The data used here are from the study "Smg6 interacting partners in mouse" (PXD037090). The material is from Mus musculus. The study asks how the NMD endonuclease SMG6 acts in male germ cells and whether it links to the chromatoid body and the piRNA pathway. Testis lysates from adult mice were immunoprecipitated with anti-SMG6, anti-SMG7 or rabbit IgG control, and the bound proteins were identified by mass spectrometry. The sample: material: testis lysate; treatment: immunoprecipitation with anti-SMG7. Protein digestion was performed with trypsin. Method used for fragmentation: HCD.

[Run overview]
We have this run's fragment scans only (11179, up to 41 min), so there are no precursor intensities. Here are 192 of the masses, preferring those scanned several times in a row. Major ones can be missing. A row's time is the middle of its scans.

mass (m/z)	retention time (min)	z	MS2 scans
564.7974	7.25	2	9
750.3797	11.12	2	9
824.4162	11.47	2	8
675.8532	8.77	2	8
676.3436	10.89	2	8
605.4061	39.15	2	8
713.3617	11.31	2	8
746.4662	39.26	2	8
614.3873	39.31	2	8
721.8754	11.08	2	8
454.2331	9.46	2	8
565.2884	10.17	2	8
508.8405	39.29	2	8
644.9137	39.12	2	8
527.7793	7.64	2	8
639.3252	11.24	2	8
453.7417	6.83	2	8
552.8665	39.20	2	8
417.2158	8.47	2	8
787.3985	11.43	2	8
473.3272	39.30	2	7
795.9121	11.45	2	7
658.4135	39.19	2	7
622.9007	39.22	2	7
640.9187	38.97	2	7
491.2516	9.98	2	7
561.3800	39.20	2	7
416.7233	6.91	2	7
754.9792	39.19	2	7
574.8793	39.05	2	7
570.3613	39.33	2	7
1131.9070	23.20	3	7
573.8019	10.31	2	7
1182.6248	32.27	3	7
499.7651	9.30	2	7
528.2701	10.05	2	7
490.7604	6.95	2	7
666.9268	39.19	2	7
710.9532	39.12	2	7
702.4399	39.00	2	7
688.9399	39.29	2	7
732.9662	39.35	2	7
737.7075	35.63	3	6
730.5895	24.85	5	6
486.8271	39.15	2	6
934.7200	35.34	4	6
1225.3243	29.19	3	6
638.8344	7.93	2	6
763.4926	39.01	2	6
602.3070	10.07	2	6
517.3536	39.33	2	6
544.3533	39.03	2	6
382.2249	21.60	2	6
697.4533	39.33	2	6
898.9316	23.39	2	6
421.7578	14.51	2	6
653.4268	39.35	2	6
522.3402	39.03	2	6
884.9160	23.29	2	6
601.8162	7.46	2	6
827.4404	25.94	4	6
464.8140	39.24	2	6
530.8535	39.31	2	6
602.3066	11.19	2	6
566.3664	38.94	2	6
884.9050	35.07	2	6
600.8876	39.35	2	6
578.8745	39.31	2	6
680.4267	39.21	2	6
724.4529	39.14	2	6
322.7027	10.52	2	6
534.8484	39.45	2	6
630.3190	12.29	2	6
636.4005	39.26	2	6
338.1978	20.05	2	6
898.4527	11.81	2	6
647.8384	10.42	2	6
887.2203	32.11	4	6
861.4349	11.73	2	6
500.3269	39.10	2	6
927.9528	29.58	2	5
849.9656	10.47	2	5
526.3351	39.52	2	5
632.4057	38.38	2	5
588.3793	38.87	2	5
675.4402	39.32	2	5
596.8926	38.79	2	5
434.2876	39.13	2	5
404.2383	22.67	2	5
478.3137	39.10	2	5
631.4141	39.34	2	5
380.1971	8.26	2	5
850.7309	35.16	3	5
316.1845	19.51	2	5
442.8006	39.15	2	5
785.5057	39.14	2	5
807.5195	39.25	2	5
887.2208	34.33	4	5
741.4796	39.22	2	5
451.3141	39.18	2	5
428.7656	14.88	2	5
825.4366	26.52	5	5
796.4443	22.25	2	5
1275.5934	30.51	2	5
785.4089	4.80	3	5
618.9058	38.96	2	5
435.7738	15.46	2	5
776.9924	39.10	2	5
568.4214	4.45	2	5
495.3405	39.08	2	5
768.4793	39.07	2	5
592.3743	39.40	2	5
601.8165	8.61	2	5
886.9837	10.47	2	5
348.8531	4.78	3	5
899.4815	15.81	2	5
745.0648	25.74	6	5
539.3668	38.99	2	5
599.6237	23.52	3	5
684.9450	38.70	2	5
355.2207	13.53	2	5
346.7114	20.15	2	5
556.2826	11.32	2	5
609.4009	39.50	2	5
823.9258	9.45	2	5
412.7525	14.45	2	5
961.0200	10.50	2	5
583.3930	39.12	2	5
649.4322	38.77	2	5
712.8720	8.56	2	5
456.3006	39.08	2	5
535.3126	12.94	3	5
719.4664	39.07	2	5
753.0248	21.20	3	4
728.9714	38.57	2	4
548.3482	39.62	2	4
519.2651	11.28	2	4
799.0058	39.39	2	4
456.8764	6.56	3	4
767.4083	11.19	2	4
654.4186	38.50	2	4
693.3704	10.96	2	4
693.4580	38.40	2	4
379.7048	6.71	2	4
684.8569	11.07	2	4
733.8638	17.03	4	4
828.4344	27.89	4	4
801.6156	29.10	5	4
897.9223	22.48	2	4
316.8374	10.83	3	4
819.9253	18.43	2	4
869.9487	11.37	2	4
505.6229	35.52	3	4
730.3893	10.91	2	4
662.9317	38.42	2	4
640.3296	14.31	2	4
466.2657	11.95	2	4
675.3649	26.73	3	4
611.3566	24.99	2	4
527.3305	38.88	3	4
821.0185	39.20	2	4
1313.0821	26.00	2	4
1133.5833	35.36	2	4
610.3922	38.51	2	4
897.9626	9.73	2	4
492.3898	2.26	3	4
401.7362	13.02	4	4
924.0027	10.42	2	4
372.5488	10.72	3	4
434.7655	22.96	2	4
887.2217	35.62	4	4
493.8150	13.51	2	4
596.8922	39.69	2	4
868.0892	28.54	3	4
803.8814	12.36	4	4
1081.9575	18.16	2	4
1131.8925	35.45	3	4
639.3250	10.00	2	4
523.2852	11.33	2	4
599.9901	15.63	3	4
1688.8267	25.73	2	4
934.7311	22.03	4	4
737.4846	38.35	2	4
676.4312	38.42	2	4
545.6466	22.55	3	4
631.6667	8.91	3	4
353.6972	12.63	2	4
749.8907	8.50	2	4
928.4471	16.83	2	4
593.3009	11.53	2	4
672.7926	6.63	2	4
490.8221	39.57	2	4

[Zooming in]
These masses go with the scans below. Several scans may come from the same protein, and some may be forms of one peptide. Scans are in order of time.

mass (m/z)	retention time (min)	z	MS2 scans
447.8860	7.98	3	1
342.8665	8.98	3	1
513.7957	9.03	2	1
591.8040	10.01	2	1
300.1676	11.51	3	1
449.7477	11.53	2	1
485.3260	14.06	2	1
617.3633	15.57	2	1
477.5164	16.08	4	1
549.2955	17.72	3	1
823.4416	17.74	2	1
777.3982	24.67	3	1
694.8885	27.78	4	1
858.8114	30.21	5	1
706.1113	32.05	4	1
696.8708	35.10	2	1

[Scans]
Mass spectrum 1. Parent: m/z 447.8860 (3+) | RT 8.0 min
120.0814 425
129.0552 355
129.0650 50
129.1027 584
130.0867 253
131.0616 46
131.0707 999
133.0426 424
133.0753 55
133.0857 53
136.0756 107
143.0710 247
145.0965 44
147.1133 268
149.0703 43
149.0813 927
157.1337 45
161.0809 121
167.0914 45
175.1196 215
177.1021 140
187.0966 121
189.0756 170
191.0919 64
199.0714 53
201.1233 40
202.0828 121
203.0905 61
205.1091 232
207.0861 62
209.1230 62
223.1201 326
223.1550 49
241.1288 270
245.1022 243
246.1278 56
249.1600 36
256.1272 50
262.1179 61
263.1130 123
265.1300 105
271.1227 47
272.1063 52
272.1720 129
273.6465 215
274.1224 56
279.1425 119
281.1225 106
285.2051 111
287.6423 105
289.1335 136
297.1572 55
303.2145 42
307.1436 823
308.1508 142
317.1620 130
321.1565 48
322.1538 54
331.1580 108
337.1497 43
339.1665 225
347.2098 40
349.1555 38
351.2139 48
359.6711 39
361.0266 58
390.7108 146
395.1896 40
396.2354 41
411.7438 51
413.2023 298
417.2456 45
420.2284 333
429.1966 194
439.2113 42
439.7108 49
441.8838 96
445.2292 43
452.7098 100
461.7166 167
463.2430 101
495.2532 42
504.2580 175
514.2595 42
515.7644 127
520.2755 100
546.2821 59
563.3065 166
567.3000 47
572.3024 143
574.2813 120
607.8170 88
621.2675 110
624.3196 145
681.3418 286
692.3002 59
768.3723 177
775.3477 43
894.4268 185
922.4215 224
Best candidate: RKC[Carbamidomethyl]ESGGFIC[Carbamidomethyl]K (99%)
Marked peaks:
* 120.08 = immonium F
* 129.10 = y1-H2O
* 130.09 = y1-NH3
* 133.04 = immonium C(cam)
* 147.11 = y1
* 202.08 = internal SGG
* 223.12 = b3^2
* 262.12 = internal GGF
* 285.21 = b2
* 287.64 = b4^2
* 289.13 = y2-H2O
* 307.14 = y2
* 322.15 = b5-H2O^2
* 331.16 = b5^2
* 359.67 = b6^2
* 417.25 = a3
* 420.23 = y3
* 441.88 = precursor-H2O^3
* 445.23 = b3
* 452.71 = b8-H2O^2
* 461.72 = b8^2
* 546.28 = a4
* 567.30 = y4
* 574.28 = b4
* 624.32 = y5
* 681.34 = y6
* 768.37 = y7
* 775.35 = b7
* 894.43 = a8
* 922.42 = b8

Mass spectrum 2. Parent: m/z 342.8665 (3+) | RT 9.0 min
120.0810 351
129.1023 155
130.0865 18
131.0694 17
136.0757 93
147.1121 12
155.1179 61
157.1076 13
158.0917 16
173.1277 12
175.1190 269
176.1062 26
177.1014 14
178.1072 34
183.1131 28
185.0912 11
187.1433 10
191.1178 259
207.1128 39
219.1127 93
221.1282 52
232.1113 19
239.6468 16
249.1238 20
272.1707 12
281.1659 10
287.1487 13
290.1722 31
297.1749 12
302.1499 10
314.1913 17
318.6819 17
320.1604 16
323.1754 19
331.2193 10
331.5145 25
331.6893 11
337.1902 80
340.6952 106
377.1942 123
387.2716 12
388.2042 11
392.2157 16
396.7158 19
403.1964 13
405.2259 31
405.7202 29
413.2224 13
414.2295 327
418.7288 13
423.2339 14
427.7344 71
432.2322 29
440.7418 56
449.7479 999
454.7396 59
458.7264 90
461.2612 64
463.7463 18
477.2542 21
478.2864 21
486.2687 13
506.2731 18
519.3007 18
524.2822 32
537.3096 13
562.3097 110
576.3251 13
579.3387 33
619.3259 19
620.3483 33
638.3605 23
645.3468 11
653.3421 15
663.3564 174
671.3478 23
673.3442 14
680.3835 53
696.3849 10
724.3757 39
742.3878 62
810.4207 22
Best candidate: KAFTTFRR (99%)
Marked peaks:
* 120.08 = immonium F
* 157.11 = y1-H2O
* 158.09 = y1-NH3
* 175.12 = y1
* 183.11 = b2-NH3
* 191.12 = internal AF-CO
* 219.11 = internal AF
* 221.13 = internal FT-CO
* 239.65 = y3^2
* 249.12 = internal FT
* 281.17 = y4-H2O^2
* 290.17 = y4^2
* 302.15 = internal AFT-H2O
* 314.19 = y2-NH3
* 320.16 = internal AFT
* 331.22 = y2
* 331.69 = y5-H2O^2
* 337.19 = precursor-NH3^3
* 340.70 = y5^2
* 405.23 = y6-H2O^2
* 405.72 = y6-NH3^2
* 414.23 = y6^2
* 440.74 = y7-H2O^2
* 449.75 = y7^2
* 461.26 = y3-NH3
* 478.29 = y3
* 506.27 = internal TTFR
* 562.31 = y4-NH3
* 579.34 = y4
* 663.36 = y5-NH3
* 680.38 = y5
* 810.42 = y6-NH3

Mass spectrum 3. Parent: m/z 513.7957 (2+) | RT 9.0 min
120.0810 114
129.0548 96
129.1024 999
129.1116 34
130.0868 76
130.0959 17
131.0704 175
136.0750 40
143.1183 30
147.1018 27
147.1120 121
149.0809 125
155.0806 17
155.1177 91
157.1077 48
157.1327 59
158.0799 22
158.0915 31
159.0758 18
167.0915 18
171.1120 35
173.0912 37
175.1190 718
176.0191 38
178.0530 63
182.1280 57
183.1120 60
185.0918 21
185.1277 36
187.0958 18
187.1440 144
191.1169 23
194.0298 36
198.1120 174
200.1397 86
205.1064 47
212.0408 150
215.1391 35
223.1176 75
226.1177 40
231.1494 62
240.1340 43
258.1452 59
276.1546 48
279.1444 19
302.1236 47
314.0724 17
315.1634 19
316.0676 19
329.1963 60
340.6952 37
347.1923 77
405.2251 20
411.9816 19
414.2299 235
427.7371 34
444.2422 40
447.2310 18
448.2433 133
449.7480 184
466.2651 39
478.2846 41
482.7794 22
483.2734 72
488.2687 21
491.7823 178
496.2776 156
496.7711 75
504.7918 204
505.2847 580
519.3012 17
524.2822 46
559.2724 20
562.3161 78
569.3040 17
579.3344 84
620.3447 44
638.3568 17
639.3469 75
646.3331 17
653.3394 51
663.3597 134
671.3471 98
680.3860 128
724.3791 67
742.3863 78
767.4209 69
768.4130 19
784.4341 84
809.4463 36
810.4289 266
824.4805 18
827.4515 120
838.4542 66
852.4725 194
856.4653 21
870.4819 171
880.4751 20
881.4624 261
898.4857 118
Same neutral mass as scan 2, at another charge and at about the same time. The peaks in common include scan 2's y1, y3, y4, y5, y5^2, y6^2 and y7^2.
Best candidate: KAFTTFRR (99%)
Marked peaks:
* 120.08 = immonium F
* 157.11 = y1-H2O
* 158.09 = y1-NH3
* 175.12 = y1
* 182.13 = b2-H2O
* 183.11 = b2-NH3
* 200.14 = b2
* 329.20 = b3-H2O
* 340.70 = y5^2
* 405.23 = y6-H2O^2
* 414.23 = y6^2
* 449.75 = y7^2
* 478.28 = y3
* 504.79 = precursor-H2O^2
* 505.28 = precursor-NH3^2
* 579.33 = y4
* 663.36 = y5-NH3
* 680.39 = y5
* 809.45 = y6-H2O
* 810.43 = y6-NH3
* 824.48 = a7
* 827.45 = y6
* 852.47 = b7
* 880.48 = y7-H2O
* 881.46 = y7-NH3
* 898.49 = y7

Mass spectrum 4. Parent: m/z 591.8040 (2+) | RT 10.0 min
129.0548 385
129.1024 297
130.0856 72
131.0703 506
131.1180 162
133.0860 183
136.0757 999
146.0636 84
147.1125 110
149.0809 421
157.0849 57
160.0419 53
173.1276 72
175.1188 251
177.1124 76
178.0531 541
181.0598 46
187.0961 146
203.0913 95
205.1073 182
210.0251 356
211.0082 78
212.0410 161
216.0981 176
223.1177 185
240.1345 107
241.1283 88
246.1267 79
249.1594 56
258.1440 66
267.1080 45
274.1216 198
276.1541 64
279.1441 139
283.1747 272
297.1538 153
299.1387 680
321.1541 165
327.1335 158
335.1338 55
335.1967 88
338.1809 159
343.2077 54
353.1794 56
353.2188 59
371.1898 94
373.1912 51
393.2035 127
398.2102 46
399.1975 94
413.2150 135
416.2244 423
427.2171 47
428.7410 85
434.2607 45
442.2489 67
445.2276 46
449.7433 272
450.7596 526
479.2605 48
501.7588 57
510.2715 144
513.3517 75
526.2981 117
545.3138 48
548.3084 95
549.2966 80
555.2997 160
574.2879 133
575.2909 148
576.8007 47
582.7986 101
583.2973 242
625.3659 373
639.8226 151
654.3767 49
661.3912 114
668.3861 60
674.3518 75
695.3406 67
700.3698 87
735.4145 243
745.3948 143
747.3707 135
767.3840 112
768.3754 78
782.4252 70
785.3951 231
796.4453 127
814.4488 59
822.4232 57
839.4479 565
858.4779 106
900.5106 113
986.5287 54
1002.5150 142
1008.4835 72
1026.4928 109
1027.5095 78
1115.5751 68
Best candidate: YYGNIRPSGR (99%)
Marked peaks:
* 136.08 = immonium Y
* 175.12 = y1
* 299.14 = a2
* 327.13 = b2
* 335.13 = internal YGN
* 343.21 = y6^2
* 398.21 = y4-H2O
* 399.20 = y4-NH3
* 416.22 = y4
* 428.74 = y8^2
* 501.76 = y9-NH3^2
* 510.27 = y9^2
* 555.30 = y5-NH3
* 582.80 = precursor-H2O^2
* 668.39 = y6-NH3
* 767.38 = b6
* 782.43 = y7-NH3
* 839.45 = y8-NH3
* 1002.52 = y9-NH3
* 1008.48 = b9

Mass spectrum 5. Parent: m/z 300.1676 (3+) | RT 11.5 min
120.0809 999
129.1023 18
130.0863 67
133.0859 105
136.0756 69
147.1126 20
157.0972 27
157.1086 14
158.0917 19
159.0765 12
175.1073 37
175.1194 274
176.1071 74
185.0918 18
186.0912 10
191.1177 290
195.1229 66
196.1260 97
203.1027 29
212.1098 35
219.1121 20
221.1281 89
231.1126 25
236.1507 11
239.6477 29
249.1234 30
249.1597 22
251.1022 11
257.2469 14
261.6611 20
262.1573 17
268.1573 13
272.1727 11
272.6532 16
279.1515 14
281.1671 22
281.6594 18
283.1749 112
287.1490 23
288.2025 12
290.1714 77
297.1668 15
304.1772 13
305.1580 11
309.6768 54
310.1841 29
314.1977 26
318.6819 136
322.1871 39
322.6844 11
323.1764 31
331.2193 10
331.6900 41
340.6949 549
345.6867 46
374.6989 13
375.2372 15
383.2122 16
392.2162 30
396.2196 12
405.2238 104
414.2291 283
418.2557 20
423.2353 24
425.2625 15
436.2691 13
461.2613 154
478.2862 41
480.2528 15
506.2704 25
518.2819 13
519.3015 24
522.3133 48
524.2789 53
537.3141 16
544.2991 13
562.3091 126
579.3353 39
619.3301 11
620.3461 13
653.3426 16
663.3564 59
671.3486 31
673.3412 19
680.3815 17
Relative to scan 3, the neutral mass is about 128.10 Da lighter. Recurring here: scan 3's y1, y3, y4, y5, y5^2 and y6^2.
Best candidate: AFTTFRR (99%)
Marked peaks:
* 120.08 = immonium F
* 157.11 = y1-H2O
* 158.09 = y1-NH3
* 175.11 = internal TT-CO
* 175.12 = y1
* 185.09 = internal TT-H2O
* 191.12 = a2
* 203.10 = internal TT
* 219.11 = b2
* 221.13 = internal FT-CO
* 231.11 = internal FT-H2O
* 239.65 = y3^2
* 249.12 = internal FT
* 281.17 = y4-H2O^2
* 281.66 = y4-NH3^2
* 290.17 = y4^2
* 304.18 = internal FR
* 331.22 = y2
* 331.69 = y5-H2O^2
* 340.69 = y5^2
* 405.22 = y6-H2O^2
* 414.23 = y6^2
* 461.26 = y3-NH3
* 478.29 = y3
* 506.27 = internal TTFR
* 562.31 = y4-NH3
* 579.34 = y4
* 663.36 = y5-NH3
* 680.38 = y5

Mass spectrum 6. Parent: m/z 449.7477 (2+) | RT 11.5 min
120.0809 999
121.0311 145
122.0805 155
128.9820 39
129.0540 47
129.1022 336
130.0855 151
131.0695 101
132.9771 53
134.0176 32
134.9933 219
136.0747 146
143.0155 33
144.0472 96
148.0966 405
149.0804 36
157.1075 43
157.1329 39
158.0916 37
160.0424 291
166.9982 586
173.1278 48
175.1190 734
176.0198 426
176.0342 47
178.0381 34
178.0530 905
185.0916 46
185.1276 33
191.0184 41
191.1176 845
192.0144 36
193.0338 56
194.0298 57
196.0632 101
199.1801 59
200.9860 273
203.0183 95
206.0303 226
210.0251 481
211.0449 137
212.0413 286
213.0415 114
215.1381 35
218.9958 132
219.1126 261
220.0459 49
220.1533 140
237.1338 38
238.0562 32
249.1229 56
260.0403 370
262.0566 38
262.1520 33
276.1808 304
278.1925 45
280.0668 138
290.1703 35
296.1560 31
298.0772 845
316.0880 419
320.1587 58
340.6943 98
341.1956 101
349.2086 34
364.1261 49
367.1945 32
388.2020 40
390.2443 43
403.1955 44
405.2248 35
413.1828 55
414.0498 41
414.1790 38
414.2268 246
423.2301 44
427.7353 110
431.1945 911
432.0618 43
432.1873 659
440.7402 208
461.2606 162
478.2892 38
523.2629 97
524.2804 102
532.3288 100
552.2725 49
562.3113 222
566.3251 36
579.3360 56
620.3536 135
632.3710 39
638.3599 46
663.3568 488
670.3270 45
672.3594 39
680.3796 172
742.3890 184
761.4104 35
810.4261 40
Same neutral mass as scan 5, at another charge and at about the same time. Recurring here: that scan's b2, y1, y3, y4, y4^2, y5, y5^2 and y6^2.
Best candidate: AFTTFRR (90%)
Marked peaks:
* 120.08 = immonium F
* 157.11 = y1-H2O
* 158.09 = y1-NH3
* 175.12 = y1
* 191.12 = a2
* 219.11 = b2
* 290.17 = y4^2
* 320.16 = b3
* 340.69 = y5^2
* 403.20 = b4-H2O
* 405.22 = y6-H2O^2
* 414.23 = y6^2
* 440.74 = precursor-H2O^2
* 461.26 = y3-NH3
* 478.29 = y3
* 562.31 = y4-NH3
* 579.34 = y4
* 663.36 = y5-NH3
* 680.38 = y5
* 810.43 = y6-NH3

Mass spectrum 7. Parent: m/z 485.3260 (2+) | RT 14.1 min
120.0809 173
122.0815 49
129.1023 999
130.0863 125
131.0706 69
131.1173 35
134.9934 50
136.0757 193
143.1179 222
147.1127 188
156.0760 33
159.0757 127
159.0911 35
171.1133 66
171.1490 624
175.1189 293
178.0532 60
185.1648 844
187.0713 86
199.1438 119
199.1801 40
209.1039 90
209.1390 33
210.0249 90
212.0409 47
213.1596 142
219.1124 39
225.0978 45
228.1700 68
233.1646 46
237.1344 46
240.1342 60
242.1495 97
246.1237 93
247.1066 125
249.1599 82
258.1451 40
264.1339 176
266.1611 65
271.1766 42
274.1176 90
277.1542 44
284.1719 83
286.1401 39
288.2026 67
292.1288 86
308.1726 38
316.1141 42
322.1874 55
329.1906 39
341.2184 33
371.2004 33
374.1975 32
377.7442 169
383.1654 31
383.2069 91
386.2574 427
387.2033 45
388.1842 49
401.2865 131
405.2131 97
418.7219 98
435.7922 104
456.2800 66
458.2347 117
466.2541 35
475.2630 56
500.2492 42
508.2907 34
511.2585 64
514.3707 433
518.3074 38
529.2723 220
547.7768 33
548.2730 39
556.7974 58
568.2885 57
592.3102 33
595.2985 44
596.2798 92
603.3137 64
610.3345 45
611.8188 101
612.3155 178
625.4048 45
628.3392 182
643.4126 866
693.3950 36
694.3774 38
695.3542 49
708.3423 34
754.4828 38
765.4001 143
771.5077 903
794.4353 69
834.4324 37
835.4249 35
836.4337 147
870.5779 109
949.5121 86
Best candidate: VVKEILIR (99%)
Marked peaks:
* 171.15 = a2
* 175.12 = y1
* 199.14 = b2
* 271.18 = y2-NH3
* 288.20 = y2
* 377.74 = y6-NH3^2
* 386.26 = y6^2
* 401.29 = y3
* 435.79 = y7^2
* 456.28 = b4
* 514.37 = y4
* 625.40 = y5-H2O
* 643.41 = y5
* 754.48 = y6-NH3
* 771.51 = y6
* 870.58 = y7
Another precursor seems to contribute: VIQYLAHVASSHK (3+), giving y1 147.11, b2 213.16, y2 284.17, b3 341.22, y3 371.20, y4 458.23, y5 529.27, y6 628.34, y7 765.40, y8 836.43

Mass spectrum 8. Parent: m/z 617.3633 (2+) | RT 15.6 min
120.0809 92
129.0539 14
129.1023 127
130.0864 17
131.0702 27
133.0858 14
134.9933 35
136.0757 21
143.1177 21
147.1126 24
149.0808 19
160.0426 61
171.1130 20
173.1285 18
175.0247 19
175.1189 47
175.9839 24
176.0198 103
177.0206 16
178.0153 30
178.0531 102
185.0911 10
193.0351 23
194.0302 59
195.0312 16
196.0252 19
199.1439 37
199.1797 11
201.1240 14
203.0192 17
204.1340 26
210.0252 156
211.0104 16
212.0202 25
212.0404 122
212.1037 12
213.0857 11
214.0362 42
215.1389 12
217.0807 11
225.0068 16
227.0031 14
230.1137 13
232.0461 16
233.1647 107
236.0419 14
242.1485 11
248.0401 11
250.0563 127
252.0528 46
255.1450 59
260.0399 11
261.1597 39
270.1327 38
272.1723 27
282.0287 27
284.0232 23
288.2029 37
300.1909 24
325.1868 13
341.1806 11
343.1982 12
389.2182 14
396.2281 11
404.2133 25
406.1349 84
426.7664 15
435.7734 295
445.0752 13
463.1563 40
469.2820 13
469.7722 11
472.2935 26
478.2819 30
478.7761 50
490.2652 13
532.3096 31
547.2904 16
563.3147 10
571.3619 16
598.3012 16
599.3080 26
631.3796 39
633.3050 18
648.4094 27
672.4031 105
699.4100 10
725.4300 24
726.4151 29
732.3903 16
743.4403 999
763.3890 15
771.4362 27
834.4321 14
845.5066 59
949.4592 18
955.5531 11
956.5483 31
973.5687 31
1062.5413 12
Best candidate: FLQTIVKAEGK (90%)
Marked peaks:
* 120.08 = immonium F
* 129.10 = y1-H2O
* 130.09 = y1-NH3
* 147.11 = y1
* 204.13 = y2
* 233.16 = a2
* 261.16 = b2
* 389.22 = b3
* 404.21 = y4
* 478.28 = y9-H2O^2
* 478.78 = y9-NH3^2
* 490.27 = b4
* 532.31 = y5
* 631.38 = y6
* 845.51 = y8
* 955.55 = y9-H2O
* 956.55 = y9-NH3
* 973.57 = y9
Another precursor seems to contribute: AVIDAAETSSLR (2+), giving b2 171.11, y1 175.12, y2 288.20, y5 563.31, y7 763.39, y8 834.43, y9 949.46, y10 1062.54

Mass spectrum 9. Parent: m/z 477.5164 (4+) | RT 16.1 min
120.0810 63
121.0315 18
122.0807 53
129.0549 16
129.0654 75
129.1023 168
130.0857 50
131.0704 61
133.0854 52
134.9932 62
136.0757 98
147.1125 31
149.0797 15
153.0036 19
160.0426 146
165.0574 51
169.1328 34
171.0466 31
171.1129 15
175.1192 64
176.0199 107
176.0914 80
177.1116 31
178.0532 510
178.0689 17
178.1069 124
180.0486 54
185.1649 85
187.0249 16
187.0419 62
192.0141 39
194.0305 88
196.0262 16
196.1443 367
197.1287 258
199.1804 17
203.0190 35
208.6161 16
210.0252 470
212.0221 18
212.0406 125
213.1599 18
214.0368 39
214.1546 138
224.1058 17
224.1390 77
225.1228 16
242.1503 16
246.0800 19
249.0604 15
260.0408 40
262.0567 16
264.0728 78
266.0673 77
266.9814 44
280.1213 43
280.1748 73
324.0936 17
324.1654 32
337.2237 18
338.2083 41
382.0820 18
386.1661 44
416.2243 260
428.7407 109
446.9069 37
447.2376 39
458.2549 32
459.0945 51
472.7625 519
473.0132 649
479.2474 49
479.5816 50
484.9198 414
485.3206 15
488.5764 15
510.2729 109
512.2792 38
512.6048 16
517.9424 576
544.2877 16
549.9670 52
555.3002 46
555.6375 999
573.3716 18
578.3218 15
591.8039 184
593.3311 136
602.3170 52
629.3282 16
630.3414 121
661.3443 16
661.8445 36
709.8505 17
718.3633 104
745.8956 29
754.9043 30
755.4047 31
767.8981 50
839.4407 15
Best candidate: QILVNRYYGNIRPSGR at M+1 (95%) or QILVN[Deamidated]RYYGNIRPSGR (5%)
The 1 Da shift has two readings: isotope or deamidation.
Marked peaks, assuming the first:
* 136.08 = immonium Y
* 175.12 = y1
* 185.16 = internal LV-CO
* 208.62 = y4^2
* 213.16 = internal LV
* 214.15 = a2
* 224.14 = b2-H2O
* 225.12 = b2-NH3
* 242.15 = b2
* 337.22 = b3-H2O
* 338.21 = b3-NH3
* 416.22 = y4
* 428.74 = y8^2
* 446.91 = y11^3
* 447.24 = y11^3 iso1
* 472.76 = precursor-H2O^4
* 473.01 = precursor-NH3^4
* 484.92 = y12^3
* 510.27 = y9^2
* 517.94 = y13^3
* 555.30 = y5-NH3
* 555.64 = y14^3
* 591.80 = y10^2
* 593.33 = y15^3
* 602.32 = b10-H2O^2
* 661.34 = y11-NH3^2
* 661.84 = y11-NH3^2 iso1
* 718.36 = y12-NH3^2
* 767.90 = y13-NH3^2
* 839.44 = y8-NH3

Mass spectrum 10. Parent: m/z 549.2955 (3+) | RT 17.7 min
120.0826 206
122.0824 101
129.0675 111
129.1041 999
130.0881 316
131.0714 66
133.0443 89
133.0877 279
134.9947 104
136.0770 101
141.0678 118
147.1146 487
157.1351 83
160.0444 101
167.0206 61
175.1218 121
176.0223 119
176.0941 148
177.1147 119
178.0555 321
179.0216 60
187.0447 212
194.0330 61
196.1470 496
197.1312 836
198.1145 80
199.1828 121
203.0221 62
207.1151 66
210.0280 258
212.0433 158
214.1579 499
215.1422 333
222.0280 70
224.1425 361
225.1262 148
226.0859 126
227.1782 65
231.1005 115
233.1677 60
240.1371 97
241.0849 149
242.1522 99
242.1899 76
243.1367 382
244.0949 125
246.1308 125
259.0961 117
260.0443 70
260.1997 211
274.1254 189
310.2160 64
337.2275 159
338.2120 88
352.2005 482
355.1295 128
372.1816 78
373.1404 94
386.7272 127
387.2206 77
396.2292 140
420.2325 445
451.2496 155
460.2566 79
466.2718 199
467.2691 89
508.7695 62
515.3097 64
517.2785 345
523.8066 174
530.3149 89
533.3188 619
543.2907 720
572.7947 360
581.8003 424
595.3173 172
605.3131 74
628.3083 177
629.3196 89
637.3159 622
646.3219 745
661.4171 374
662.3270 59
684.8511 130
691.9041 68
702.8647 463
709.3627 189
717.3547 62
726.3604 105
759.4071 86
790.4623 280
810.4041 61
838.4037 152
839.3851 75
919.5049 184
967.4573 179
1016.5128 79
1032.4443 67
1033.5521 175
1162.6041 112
Best candidate: QLLEENEEKLC[Carbamidomethyl]IK (90%)
Marked peaks:
* 129.10 = y1-H2O
* 130.09 = y1-NH3
* 133.04 = immonium C(cam)
* 147.11 = y1
* 199.18 = internal LL-CO
* 214.16 = a2
* 215.14 = internal LE-CO
* 224.14 = b2-H2O
* 225.13 = b2-NH3
* 226.09 = internal EN-H2O
* 227.18 = internal LL
* 231.10 = internal EE-CO
* 241.08 = internal EE-H2O
* 242.15 = b2
* 242.19 = y2-H2O
* 243.14 = internal LE
* 244.09 = internal EN
* 246.13 = internal LC[Carbamidomethyl]-CO
* 259.10 = internal EE
* 260.20 = y2
* 274.13 = internal LC[Carbamidomethyl]
* 337.23 = b3-H2O
* 338.21 = b3-NH3
* 355.13 = internal EEN-H2O
* 372.18 = internal LEE
* 373.14 = internal EEN
* 386.73 = y6-H2O^2
* 387.22 = y6-NH3^2
* 420.23 = y3
* 451.25 = y7-H2O^2
* 460.26 = y7^2
* 466.27 = b4-H2O
* 508.77 = y8-NH3^2
* 515.31 = y4-H2O
* 517.28 = y8^2
* 533.32 = y4
* 543.29 = precursor-H2O^3
* 572.79 = y9-H2O^2
* 581.80 = y9^2
* 595.32 = b5-H2O
* 605.31 = b10-NH3^2
* 637.32 = y10-H2O^2
* 646.32 = y10^2
* 661.42 = y5
* 702.86 = y11^2
* 709.36 = b6-H2O
* 759.41 = y12^2
* 790.46 = y6
* 838.40 = b7-H2O
* 839.39 = b7-NH3
* 919.50 = y7
* 967.46 = b8-H2O
* 1016.51 = y8-NH3
* 1033.55 = y8
* 1162.60 = y9

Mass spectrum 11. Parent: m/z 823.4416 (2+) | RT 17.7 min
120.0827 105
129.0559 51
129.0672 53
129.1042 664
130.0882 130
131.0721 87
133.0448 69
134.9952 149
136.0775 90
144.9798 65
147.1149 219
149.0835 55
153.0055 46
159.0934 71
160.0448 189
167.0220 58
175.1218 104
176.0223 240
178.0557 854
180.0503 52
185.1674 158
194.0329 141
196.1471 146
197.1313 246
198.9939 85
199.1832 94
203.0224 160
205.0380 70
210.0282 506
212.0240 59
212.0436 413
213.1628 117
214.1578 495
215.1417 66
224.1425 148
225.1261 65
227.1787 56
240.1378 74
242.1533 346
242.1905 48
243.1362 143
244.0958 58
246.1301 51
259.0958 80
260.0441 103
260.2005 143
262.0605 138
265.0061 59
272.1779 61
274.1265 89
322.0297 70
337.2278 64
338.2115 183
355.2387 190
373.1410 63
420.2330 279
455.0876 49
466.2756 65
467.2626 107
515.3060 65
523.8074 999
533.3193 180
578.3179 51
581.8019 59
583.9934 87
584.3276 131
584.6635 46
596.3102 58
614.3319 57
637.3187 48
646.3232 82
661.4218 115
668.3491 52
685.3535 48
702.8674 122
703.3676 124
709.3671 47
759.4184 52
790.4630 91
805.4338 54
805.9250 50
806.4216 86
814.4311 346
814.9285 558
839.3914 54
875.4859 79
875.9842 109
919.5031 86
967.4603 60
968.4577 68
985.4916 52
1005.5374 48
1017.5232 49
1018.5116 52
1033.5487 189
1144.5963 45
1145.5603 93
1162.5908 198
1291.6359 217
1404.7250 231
The same neutral mass as scan 10, at another charge and at about the same time. Shared peaks include that scan's y5, y6, y7, y8, y9, y9^2, y10^2 and y11^2.
Best candidate: QLLEENEEKLC[Carbamidomethyl]IK (90%)
Marked peaks:
* 129.10 = y1-H2O
* 130.09 = y1-NH3
* 133.04 = immonium C(cam)
* 147.11 = y1
* 214.16 = a2
* 224.14 = b2-H2O
* 225.13 = b2-NH3
* 242.15 = b2
* 242.19 = y2-H2O
* 260.20 = y2
* 337.23 = b3-H2O
* 338.21 = b3-NH3
* 355.24 = b3
* 373.14 = internal EEN
* 420.23 = y3
* 466.28 = b4-H2O
* 515.31 = y4-H2O
* 533.32 = y4
* 581.80 = y9^2
* 637.32 = y10-H2O^2
* 646.32 = y10^2
* 661.42 = y5
* 702.87 = y11^2
* 703.37 = y11^2 iso1
* 709.37 = b6-H2O
* 790.46 = y6
* 814.43 = precursor-H2O^2
* 814.93 = precursor-NH3^2
* 839.39 = b7-NH3
* 919.50 = y7
* 1033.55 = y8
* 1145.56 = y9-NH3
* 1162.59 = y9
* 1291.64 = y10
* 1404.73 = y11

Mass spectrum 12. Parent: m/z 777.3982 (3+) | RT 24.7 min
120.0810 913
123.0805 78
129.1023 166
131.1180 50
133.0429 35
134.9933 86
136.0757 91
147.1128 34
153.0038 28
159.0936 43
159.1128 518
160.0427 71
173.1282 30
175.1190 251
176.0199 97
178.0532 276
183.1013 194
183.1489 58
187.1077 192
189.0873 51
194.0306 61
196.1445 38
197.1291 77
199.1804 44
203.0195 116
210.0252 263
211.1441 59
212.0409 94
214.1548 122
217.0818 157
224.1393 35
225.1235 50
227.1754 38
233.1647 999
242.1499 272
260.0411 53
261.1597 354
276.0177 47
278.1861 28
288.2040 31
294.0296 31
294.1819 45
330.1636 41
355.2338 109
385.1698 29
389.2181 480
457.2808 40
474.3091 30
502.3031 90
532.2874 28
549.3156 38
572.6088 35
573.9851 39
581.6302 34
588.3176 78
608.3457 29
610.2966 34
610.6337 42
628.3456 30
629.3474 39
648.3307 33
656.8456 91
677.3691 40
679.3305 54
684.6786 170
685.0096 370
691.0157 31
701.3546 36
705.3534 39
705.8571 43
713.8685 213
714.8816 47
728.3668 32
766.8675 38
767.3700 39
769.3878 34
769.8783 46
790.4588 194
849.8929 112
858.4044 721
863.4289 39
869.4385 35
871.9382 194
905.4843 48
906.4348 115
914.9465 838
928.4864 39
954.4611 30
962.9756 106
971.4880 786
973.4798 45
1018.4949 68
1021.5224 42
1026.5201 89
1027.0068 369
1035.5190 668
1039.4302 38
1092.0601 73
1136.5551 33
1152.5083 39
Best candidate: FLQLLC[Carbamidomethyl]ENHNRDLQNFLR (99%)
Marked peaks:
* 120.08 = immonium F
* 133.04 = immonium C(cam)
* 175.12 = y1
* 199.18 = internal LL-CO
* 214.15 = internal LQ-CO
* 227.18 = internal LL
* 233.16 = a2
* 242.15 = internal LQ
* 261.16 = b2
* 288.20 = y2
* 355.23 = internal LQL
* 389.22 = b3
* 474.31 = a4
* 502.30 = b4
* 532.29 = y4-NH3
* 549.32 = y4
* 588.32 = y9^2
* 648.33 = y10-NH3^2
* 656.85 = y10^2
* 677.37 = y5
* 705.35 = y11-NH3^2
* 705.86 = y11-NH3^2 iso1
* 713.87 = y11^2
* 769.39 = y12-H2O^2
* 769.88 = y12-NH3^2
* 790.46 = y6
* 849.89 = y13-NH3^2
* 858.40 = y13^2
* 905.48 = y7
* 906.43 = y14-NH3^2
* 914.95 = y14^2
* 962.98 = y15-NH3^2
* 971.49 = y15^2
* 1018.49 = b8
* 1026.52 = y16-H2O^2
* 1027.01 = y16-NH3^2
* 1035.52 = y16^2
* 1092.06 = y17^2

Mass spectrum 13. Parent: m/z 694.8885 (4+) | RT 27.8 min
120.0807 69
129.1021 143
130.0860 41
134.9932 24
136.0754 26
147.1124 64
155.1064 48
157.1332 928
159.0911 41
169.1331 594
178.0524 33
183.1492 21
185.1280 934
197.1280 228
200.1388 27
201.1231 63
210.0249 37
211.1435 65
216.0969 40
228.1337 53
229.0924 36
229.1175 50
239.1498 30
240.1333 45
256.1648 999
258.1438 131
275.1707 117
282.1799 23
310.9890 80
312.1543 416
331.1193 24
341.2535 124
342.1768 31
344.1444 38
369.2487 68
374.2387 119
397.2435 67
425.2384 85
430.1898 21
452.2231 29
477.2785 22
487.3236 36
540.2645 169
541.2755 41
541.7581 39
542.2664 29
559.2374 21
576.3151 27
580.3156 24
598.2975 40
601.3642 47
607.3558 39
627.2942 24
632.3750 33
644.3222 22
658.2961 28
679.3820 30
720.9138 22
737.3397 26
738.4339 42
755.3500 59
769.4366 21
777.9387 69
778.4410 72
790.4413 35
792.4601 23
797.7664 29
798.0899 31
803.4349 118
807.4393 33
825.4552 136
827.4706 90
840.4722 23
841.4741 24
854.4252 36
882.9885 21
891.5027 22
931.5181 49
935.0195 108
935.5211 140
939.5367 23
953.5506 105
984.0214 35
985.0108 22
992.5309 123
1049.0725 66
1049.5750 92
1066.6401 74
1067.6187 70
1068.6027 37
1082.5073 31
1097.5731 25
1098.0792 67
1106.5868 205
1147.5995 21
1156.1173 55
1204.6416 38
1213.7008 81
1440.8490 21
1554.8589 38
Best candidate: AIAIPVDLDSQVNNLFLKSHNIVQK (99%)
Marked peaks:
* 120.08 = immonium F
* 129.10 = y1-H2O
* 130.09 = y1-NH3
* 147.11 = y1
* 157.13 = a2
* 169.13 = internal PV-CO
* 183.15 = internal IP-CO
* 185.13 = b2
* 197.13 = internal PV
* 200.14 = internal QV-CO
* 201.12 = internal DL-CO
* 211.14 = internal IP
* 216.10 = internal SQ
* 228.13 = internal QV
* 229.09 = internal NN
* 229.12 = internal DL
* 256.16 = b3
* 258.14 = y2-NH3
* 275.17 = y2
* 282.18 = internal AIP
* 312.15 = internal PVD
* 341.25 = a4
* 342.18 = internal QVN
* 344.14 = internal DLD
* 369.25 = b4
* 374.24 = y3
* 425.24 = internal IPVD
* 430.19 = internal DSQV
* 452.22 = internal SHNI
* 477.28 = y8^2
* 487.32 = y4
* 540.26 = internal PVDLD
* 601.36 = y5
* 607.36 = y10^2
* 627.29 = internal PVDLDS
* 720.91 = y12^2
* 777.94 = y13^2
* 778.44 = y13^2 iso1
* 803.43 = y21^3
* 807.44 = y7-H2O
* 825.46 = y7
* 827.47 = y14^2
* 882.99 = y15-NH3^2
* 891.50 = y15^2
* 935.02 = y16^2
* 935.52 = y16^2 iso1
* 953.55 = y8
* 984.02 = y17-NH3^2
* 992.53 = y17^2
* 1049.07 = y18^2
* 1049.58 = y18^2 iso1
* 1066.64 = y9
* 1097.57 = y19-H2O^2
* 1098.08 = y19-NH3^2
* 1106.59 = y19^2
* 1147.60 = y20-NH3^2
* 1156.12 = y20^2
* 1204.64 = y21^2
* 1213.70 = y10
* 1554.86 = y13

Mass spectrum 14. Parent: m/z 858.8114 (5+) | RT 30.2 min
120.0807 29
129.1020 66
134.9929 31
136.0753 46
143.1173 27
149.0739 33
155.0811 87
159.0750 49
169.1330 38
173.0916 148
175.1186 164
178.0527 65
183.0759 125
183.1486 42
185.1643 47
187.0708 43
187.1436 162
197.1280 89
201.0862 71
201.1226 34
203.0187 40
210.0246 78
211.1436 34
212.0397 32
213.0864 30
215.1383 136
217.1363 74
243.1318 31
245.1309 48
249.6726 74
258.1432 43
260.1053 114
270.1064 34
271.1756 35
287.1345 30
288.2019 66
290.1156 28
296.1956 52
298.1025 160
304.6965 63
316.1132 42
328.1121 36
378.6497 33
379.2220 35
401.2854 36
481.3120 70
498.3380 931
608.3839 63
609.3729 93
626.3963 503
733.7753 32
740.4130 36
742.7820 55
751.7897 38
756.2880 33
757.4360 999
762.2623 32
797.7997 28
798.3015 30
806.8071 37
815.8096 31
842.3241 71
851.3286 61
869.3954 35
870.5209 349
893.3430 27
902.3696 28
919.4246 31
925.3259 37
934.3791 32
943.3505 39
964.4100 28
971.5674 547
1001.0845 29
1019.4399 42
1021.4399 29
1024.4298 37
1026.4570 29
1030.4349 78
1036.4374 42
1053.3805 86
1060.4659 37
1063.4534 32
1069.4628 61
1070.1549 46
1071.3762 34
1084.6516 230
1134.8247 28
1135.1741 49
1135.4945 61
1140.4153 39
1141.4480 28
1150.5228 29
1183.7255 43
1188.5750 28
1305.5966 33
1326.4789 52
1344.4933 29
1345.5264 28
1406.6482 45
Best candidate: EADPDDHYQSGEGTQATTDKAKDDLEMSAVITIMQPILR (90%)
Marked peaks:
* 136.08 = immonium Y
* 159.08 = internal GT
* 173.09 = a2
* 175.12 = y1
* 183.08 = b2-H2O
* 183.15 = internal PI-CO
* 187.07 = internal AD
* 187.14 = internal IT-CO
* 197.13 = internal IT-H2O
* 201.09 = b2
* 211.14 = internal PI
* 213.09 = internal DP
* 215.14 = internal IT
* 217.14 = internal IM-CO
* 243.13 = internal LE
* 245.13 = internal IM
* 249.67 = y4^2
* 258.14 = internal SAV
* 260.11 = internal MQ
* 271.18 = y2-NH3
* 287.13 = internal GTQ
* 288.20 = y2
* 290.12 = internal MSA
* 298.10 = b3-H2O
* 316.11 = b3
* 328.11 = internal DPD
* 379.22 = y6^2
* 401.29 = y3
* 481.31 = y4-NH3
* 498.34 = y4
* 609.37 = y5-NH3
* 626.40 = y5
* 740.41 = y6-NH3
* 742.78 = b14-H2O^2
* 751.79 = b14^2
* 756.29 = internal PDDHYQ
* 757.44 = y6
* 762.26 = b7-H2O
* 806.81 = b15-H2O^2
* 815.81 = b15^2
* 842.32 = b16-H2O^2
* 851.33 = b16^2
* 870.52 = y7
* 893.34 = b17-NH3^2
* 925.33 = b8-H2O
* 971.57 = y8
* 1036.44 = b29^3
* 1053.38 = b9-H2O
* 1069.46 = b30^3
* 1084.65 = y9
* 1140.42 = b10-H2O
* 1183.73 = y10
* 1326.48 = b12-H2O
* 1344.49 = b12

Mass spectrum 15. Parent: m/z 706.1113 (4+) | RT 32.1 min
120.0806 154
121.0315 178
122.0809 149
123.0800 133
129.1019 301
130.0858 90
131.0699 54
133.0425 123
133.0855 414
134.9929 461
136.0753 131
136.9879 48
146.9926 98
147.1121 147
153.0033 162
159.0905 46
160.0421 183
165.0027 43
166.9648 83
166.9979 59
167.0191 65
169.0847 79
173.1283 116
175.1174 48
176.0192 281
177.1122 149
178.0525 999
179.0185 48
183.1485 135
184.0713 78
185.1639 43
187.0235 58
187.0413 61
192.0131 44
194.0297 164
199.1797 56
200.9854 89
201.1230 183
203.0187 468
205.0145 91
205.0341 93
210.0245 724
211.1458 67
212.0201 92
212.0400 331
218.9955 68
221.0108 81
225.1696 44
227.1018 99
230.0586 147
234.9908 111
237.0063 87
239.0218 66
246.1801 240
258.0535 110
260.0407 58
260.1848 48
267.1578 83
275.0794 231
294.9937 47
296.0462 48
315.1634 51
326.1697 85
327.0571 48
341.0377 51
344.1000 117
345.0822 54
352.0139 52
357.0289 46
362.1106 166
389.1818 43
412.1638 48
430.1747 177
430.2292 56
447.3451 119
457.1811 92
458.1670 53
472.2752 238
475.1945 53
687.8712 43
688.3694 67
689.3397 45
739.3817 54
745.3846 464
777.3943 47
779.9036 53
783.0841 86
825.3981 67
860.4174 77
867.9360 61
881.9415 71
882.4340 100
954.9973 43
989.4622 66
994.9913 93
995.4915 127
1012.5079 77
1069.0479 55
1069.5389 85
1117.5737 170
Best candidate: C[Carbamidomethyl]NSLLPLDDIVRVVTHEDC[Carbamidomethyl]IPEVK (99%)
Marked peaks:
* 129.10 = y1-H2O
* 130.09 = y1-NH3
* 133.04 = a1
* 147.11 = y1
* 246.18 = y2
* 258.05 = b2-NH3
* 275.08 = b2
* 315.16 = internal NSL
* 326.17 = internal PLD
* 344.10 = b3-H2O
* 345.08 = b3-NH3
* 362.11 = b3
* 457.18 = b4-H2O
* 458.17 = b4-NH3
* 472.28 = y4
* 475.19 = b4
* 745.38 = y6
* 783.08 = y20^3
* 860.42 = y7
* 955.00 = y16^2
* 989.46 = y8
* 1012.51 = y17^2
* 1069.05 = y18^2
* 1117.57 = y19^2

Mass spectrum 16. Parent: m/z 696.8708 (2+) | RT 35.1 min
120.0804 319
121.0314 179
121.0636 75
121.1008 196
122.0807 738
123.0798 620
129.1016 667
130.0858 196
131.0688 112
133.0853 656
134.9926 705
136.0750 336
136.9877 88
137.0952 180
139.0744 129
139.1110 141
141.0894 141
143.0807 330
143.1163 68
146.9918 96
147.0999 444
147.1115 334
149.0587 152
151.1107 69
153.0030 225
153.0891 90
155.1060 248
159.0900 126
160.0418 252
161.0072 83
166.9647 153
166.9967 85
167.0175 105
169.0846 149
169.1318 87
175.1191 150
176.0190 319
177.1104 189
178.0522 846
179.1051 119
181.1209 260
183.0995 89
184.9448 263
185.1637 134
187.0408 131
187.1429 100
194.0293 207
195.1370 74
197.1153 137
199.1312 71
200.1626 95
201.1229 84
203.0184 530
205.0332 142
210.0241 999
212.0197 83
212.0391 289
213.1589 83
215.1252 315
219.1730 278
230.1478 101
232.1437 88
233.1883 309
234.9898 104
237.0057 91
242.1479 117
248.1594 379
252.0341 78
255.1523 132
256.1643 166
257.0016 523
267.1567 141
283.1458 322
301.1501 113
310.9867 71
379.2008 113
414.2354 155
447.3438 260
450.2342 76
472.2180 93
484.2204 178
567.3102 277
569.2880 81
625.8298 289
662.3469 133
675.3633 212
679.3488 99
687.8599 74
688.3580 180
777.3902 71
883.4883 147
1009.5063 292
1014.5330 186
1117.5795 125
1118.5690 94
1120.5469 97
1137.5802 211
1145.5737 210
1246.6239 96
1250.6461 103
Best candidate: [Carbamyl]-VLQTLREMMTK (85%)
Marked peaks:
* 129.10 = y1-H2O
* 130.09 = y1-NH3
* 143.08 = b1
* 147.11 = y1
* 230.15 = y2-H2O
* 248.16 = y2
* 256.16 = b2
* 379.20 = y3
* 569.29 = y9^2
* 625.83 = y10^2
* 687.86 = precursor-H2O^2
* 688.36 = precursor-NH3^2
* 883.49 = b7
* 1009.51 = y8
* 1014.53 = b8
* 1117.58 = a9
* 1120.55 = y9-NH3
* 1137.58 = y9
* 1145.57 = b9
* 1246.62 = b10
* 1250.65 = y10

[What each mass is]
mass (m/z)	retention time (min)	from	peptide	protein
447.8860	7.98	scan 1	RKC[Carbamidomethyl]ESGGFIC[Carbamidomethyl]K	Itpr1
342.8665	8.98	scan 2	KAFTTFRR	Itpr1
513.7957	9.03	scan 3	KAFTTFRR	Itpr1
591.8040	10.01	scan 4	YYGNIRPSGR	Itpr1
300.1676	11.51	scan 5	AFTTFRR	Itpr1
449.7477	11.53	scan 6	AFTTFRR	Itpr1
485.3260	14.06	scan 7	VVKEILIR	Itpr1
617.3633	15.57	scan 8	FLQTIVKAEGK	Itpr1
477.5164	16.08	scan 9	QILVNRYYGNIRPSGR at M+1	Itpr1
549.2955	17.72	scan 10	QLLEENEEKLC[Carbamidomethyl]IK	Itpr1
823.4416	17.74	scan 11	QLLEENEEKLC[Carbamidomethyl]IK	Itpr1
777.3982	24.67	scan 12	FLQLLC[Carbamidomethyl]ENHNRDLQNFLR	Itpr1 (or a close relative)
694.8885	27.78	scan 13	AIAIPVDLDSQVNNLFLKSHNIVQK	Itpr1
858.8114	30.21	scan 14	EADPDDHYQSGEGTQATTDKAKDDLEMSAVITIMQPILR	Itpr1
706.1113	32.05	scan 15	C[Carbamidomethyl]NSLLPLDDIVRVVTHEDC[Carbamidomethyl]IPEVK	Itpr1
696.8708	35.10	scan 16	[Carbamyl]-VLQTLREMMTK	Itpr1

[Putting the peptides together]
- Scans 1, 2, 3, 4, 5, 6, 7, 8, 9, 10, 11, 12, 13, 14, 15 and 16: 13 peptides of Inositol 1,4,5-trisphosphate-gated calcium channel ITPR1 (Itpr1, P11881). These scans cover residues 1175-1182, 1311-1321, 1396-1419, 1547-1571, 1644-1654, 1661-1684, 1737-1752 and 1924-1988 of its 2749 residues. 1 of the peptides could also come from a close relative.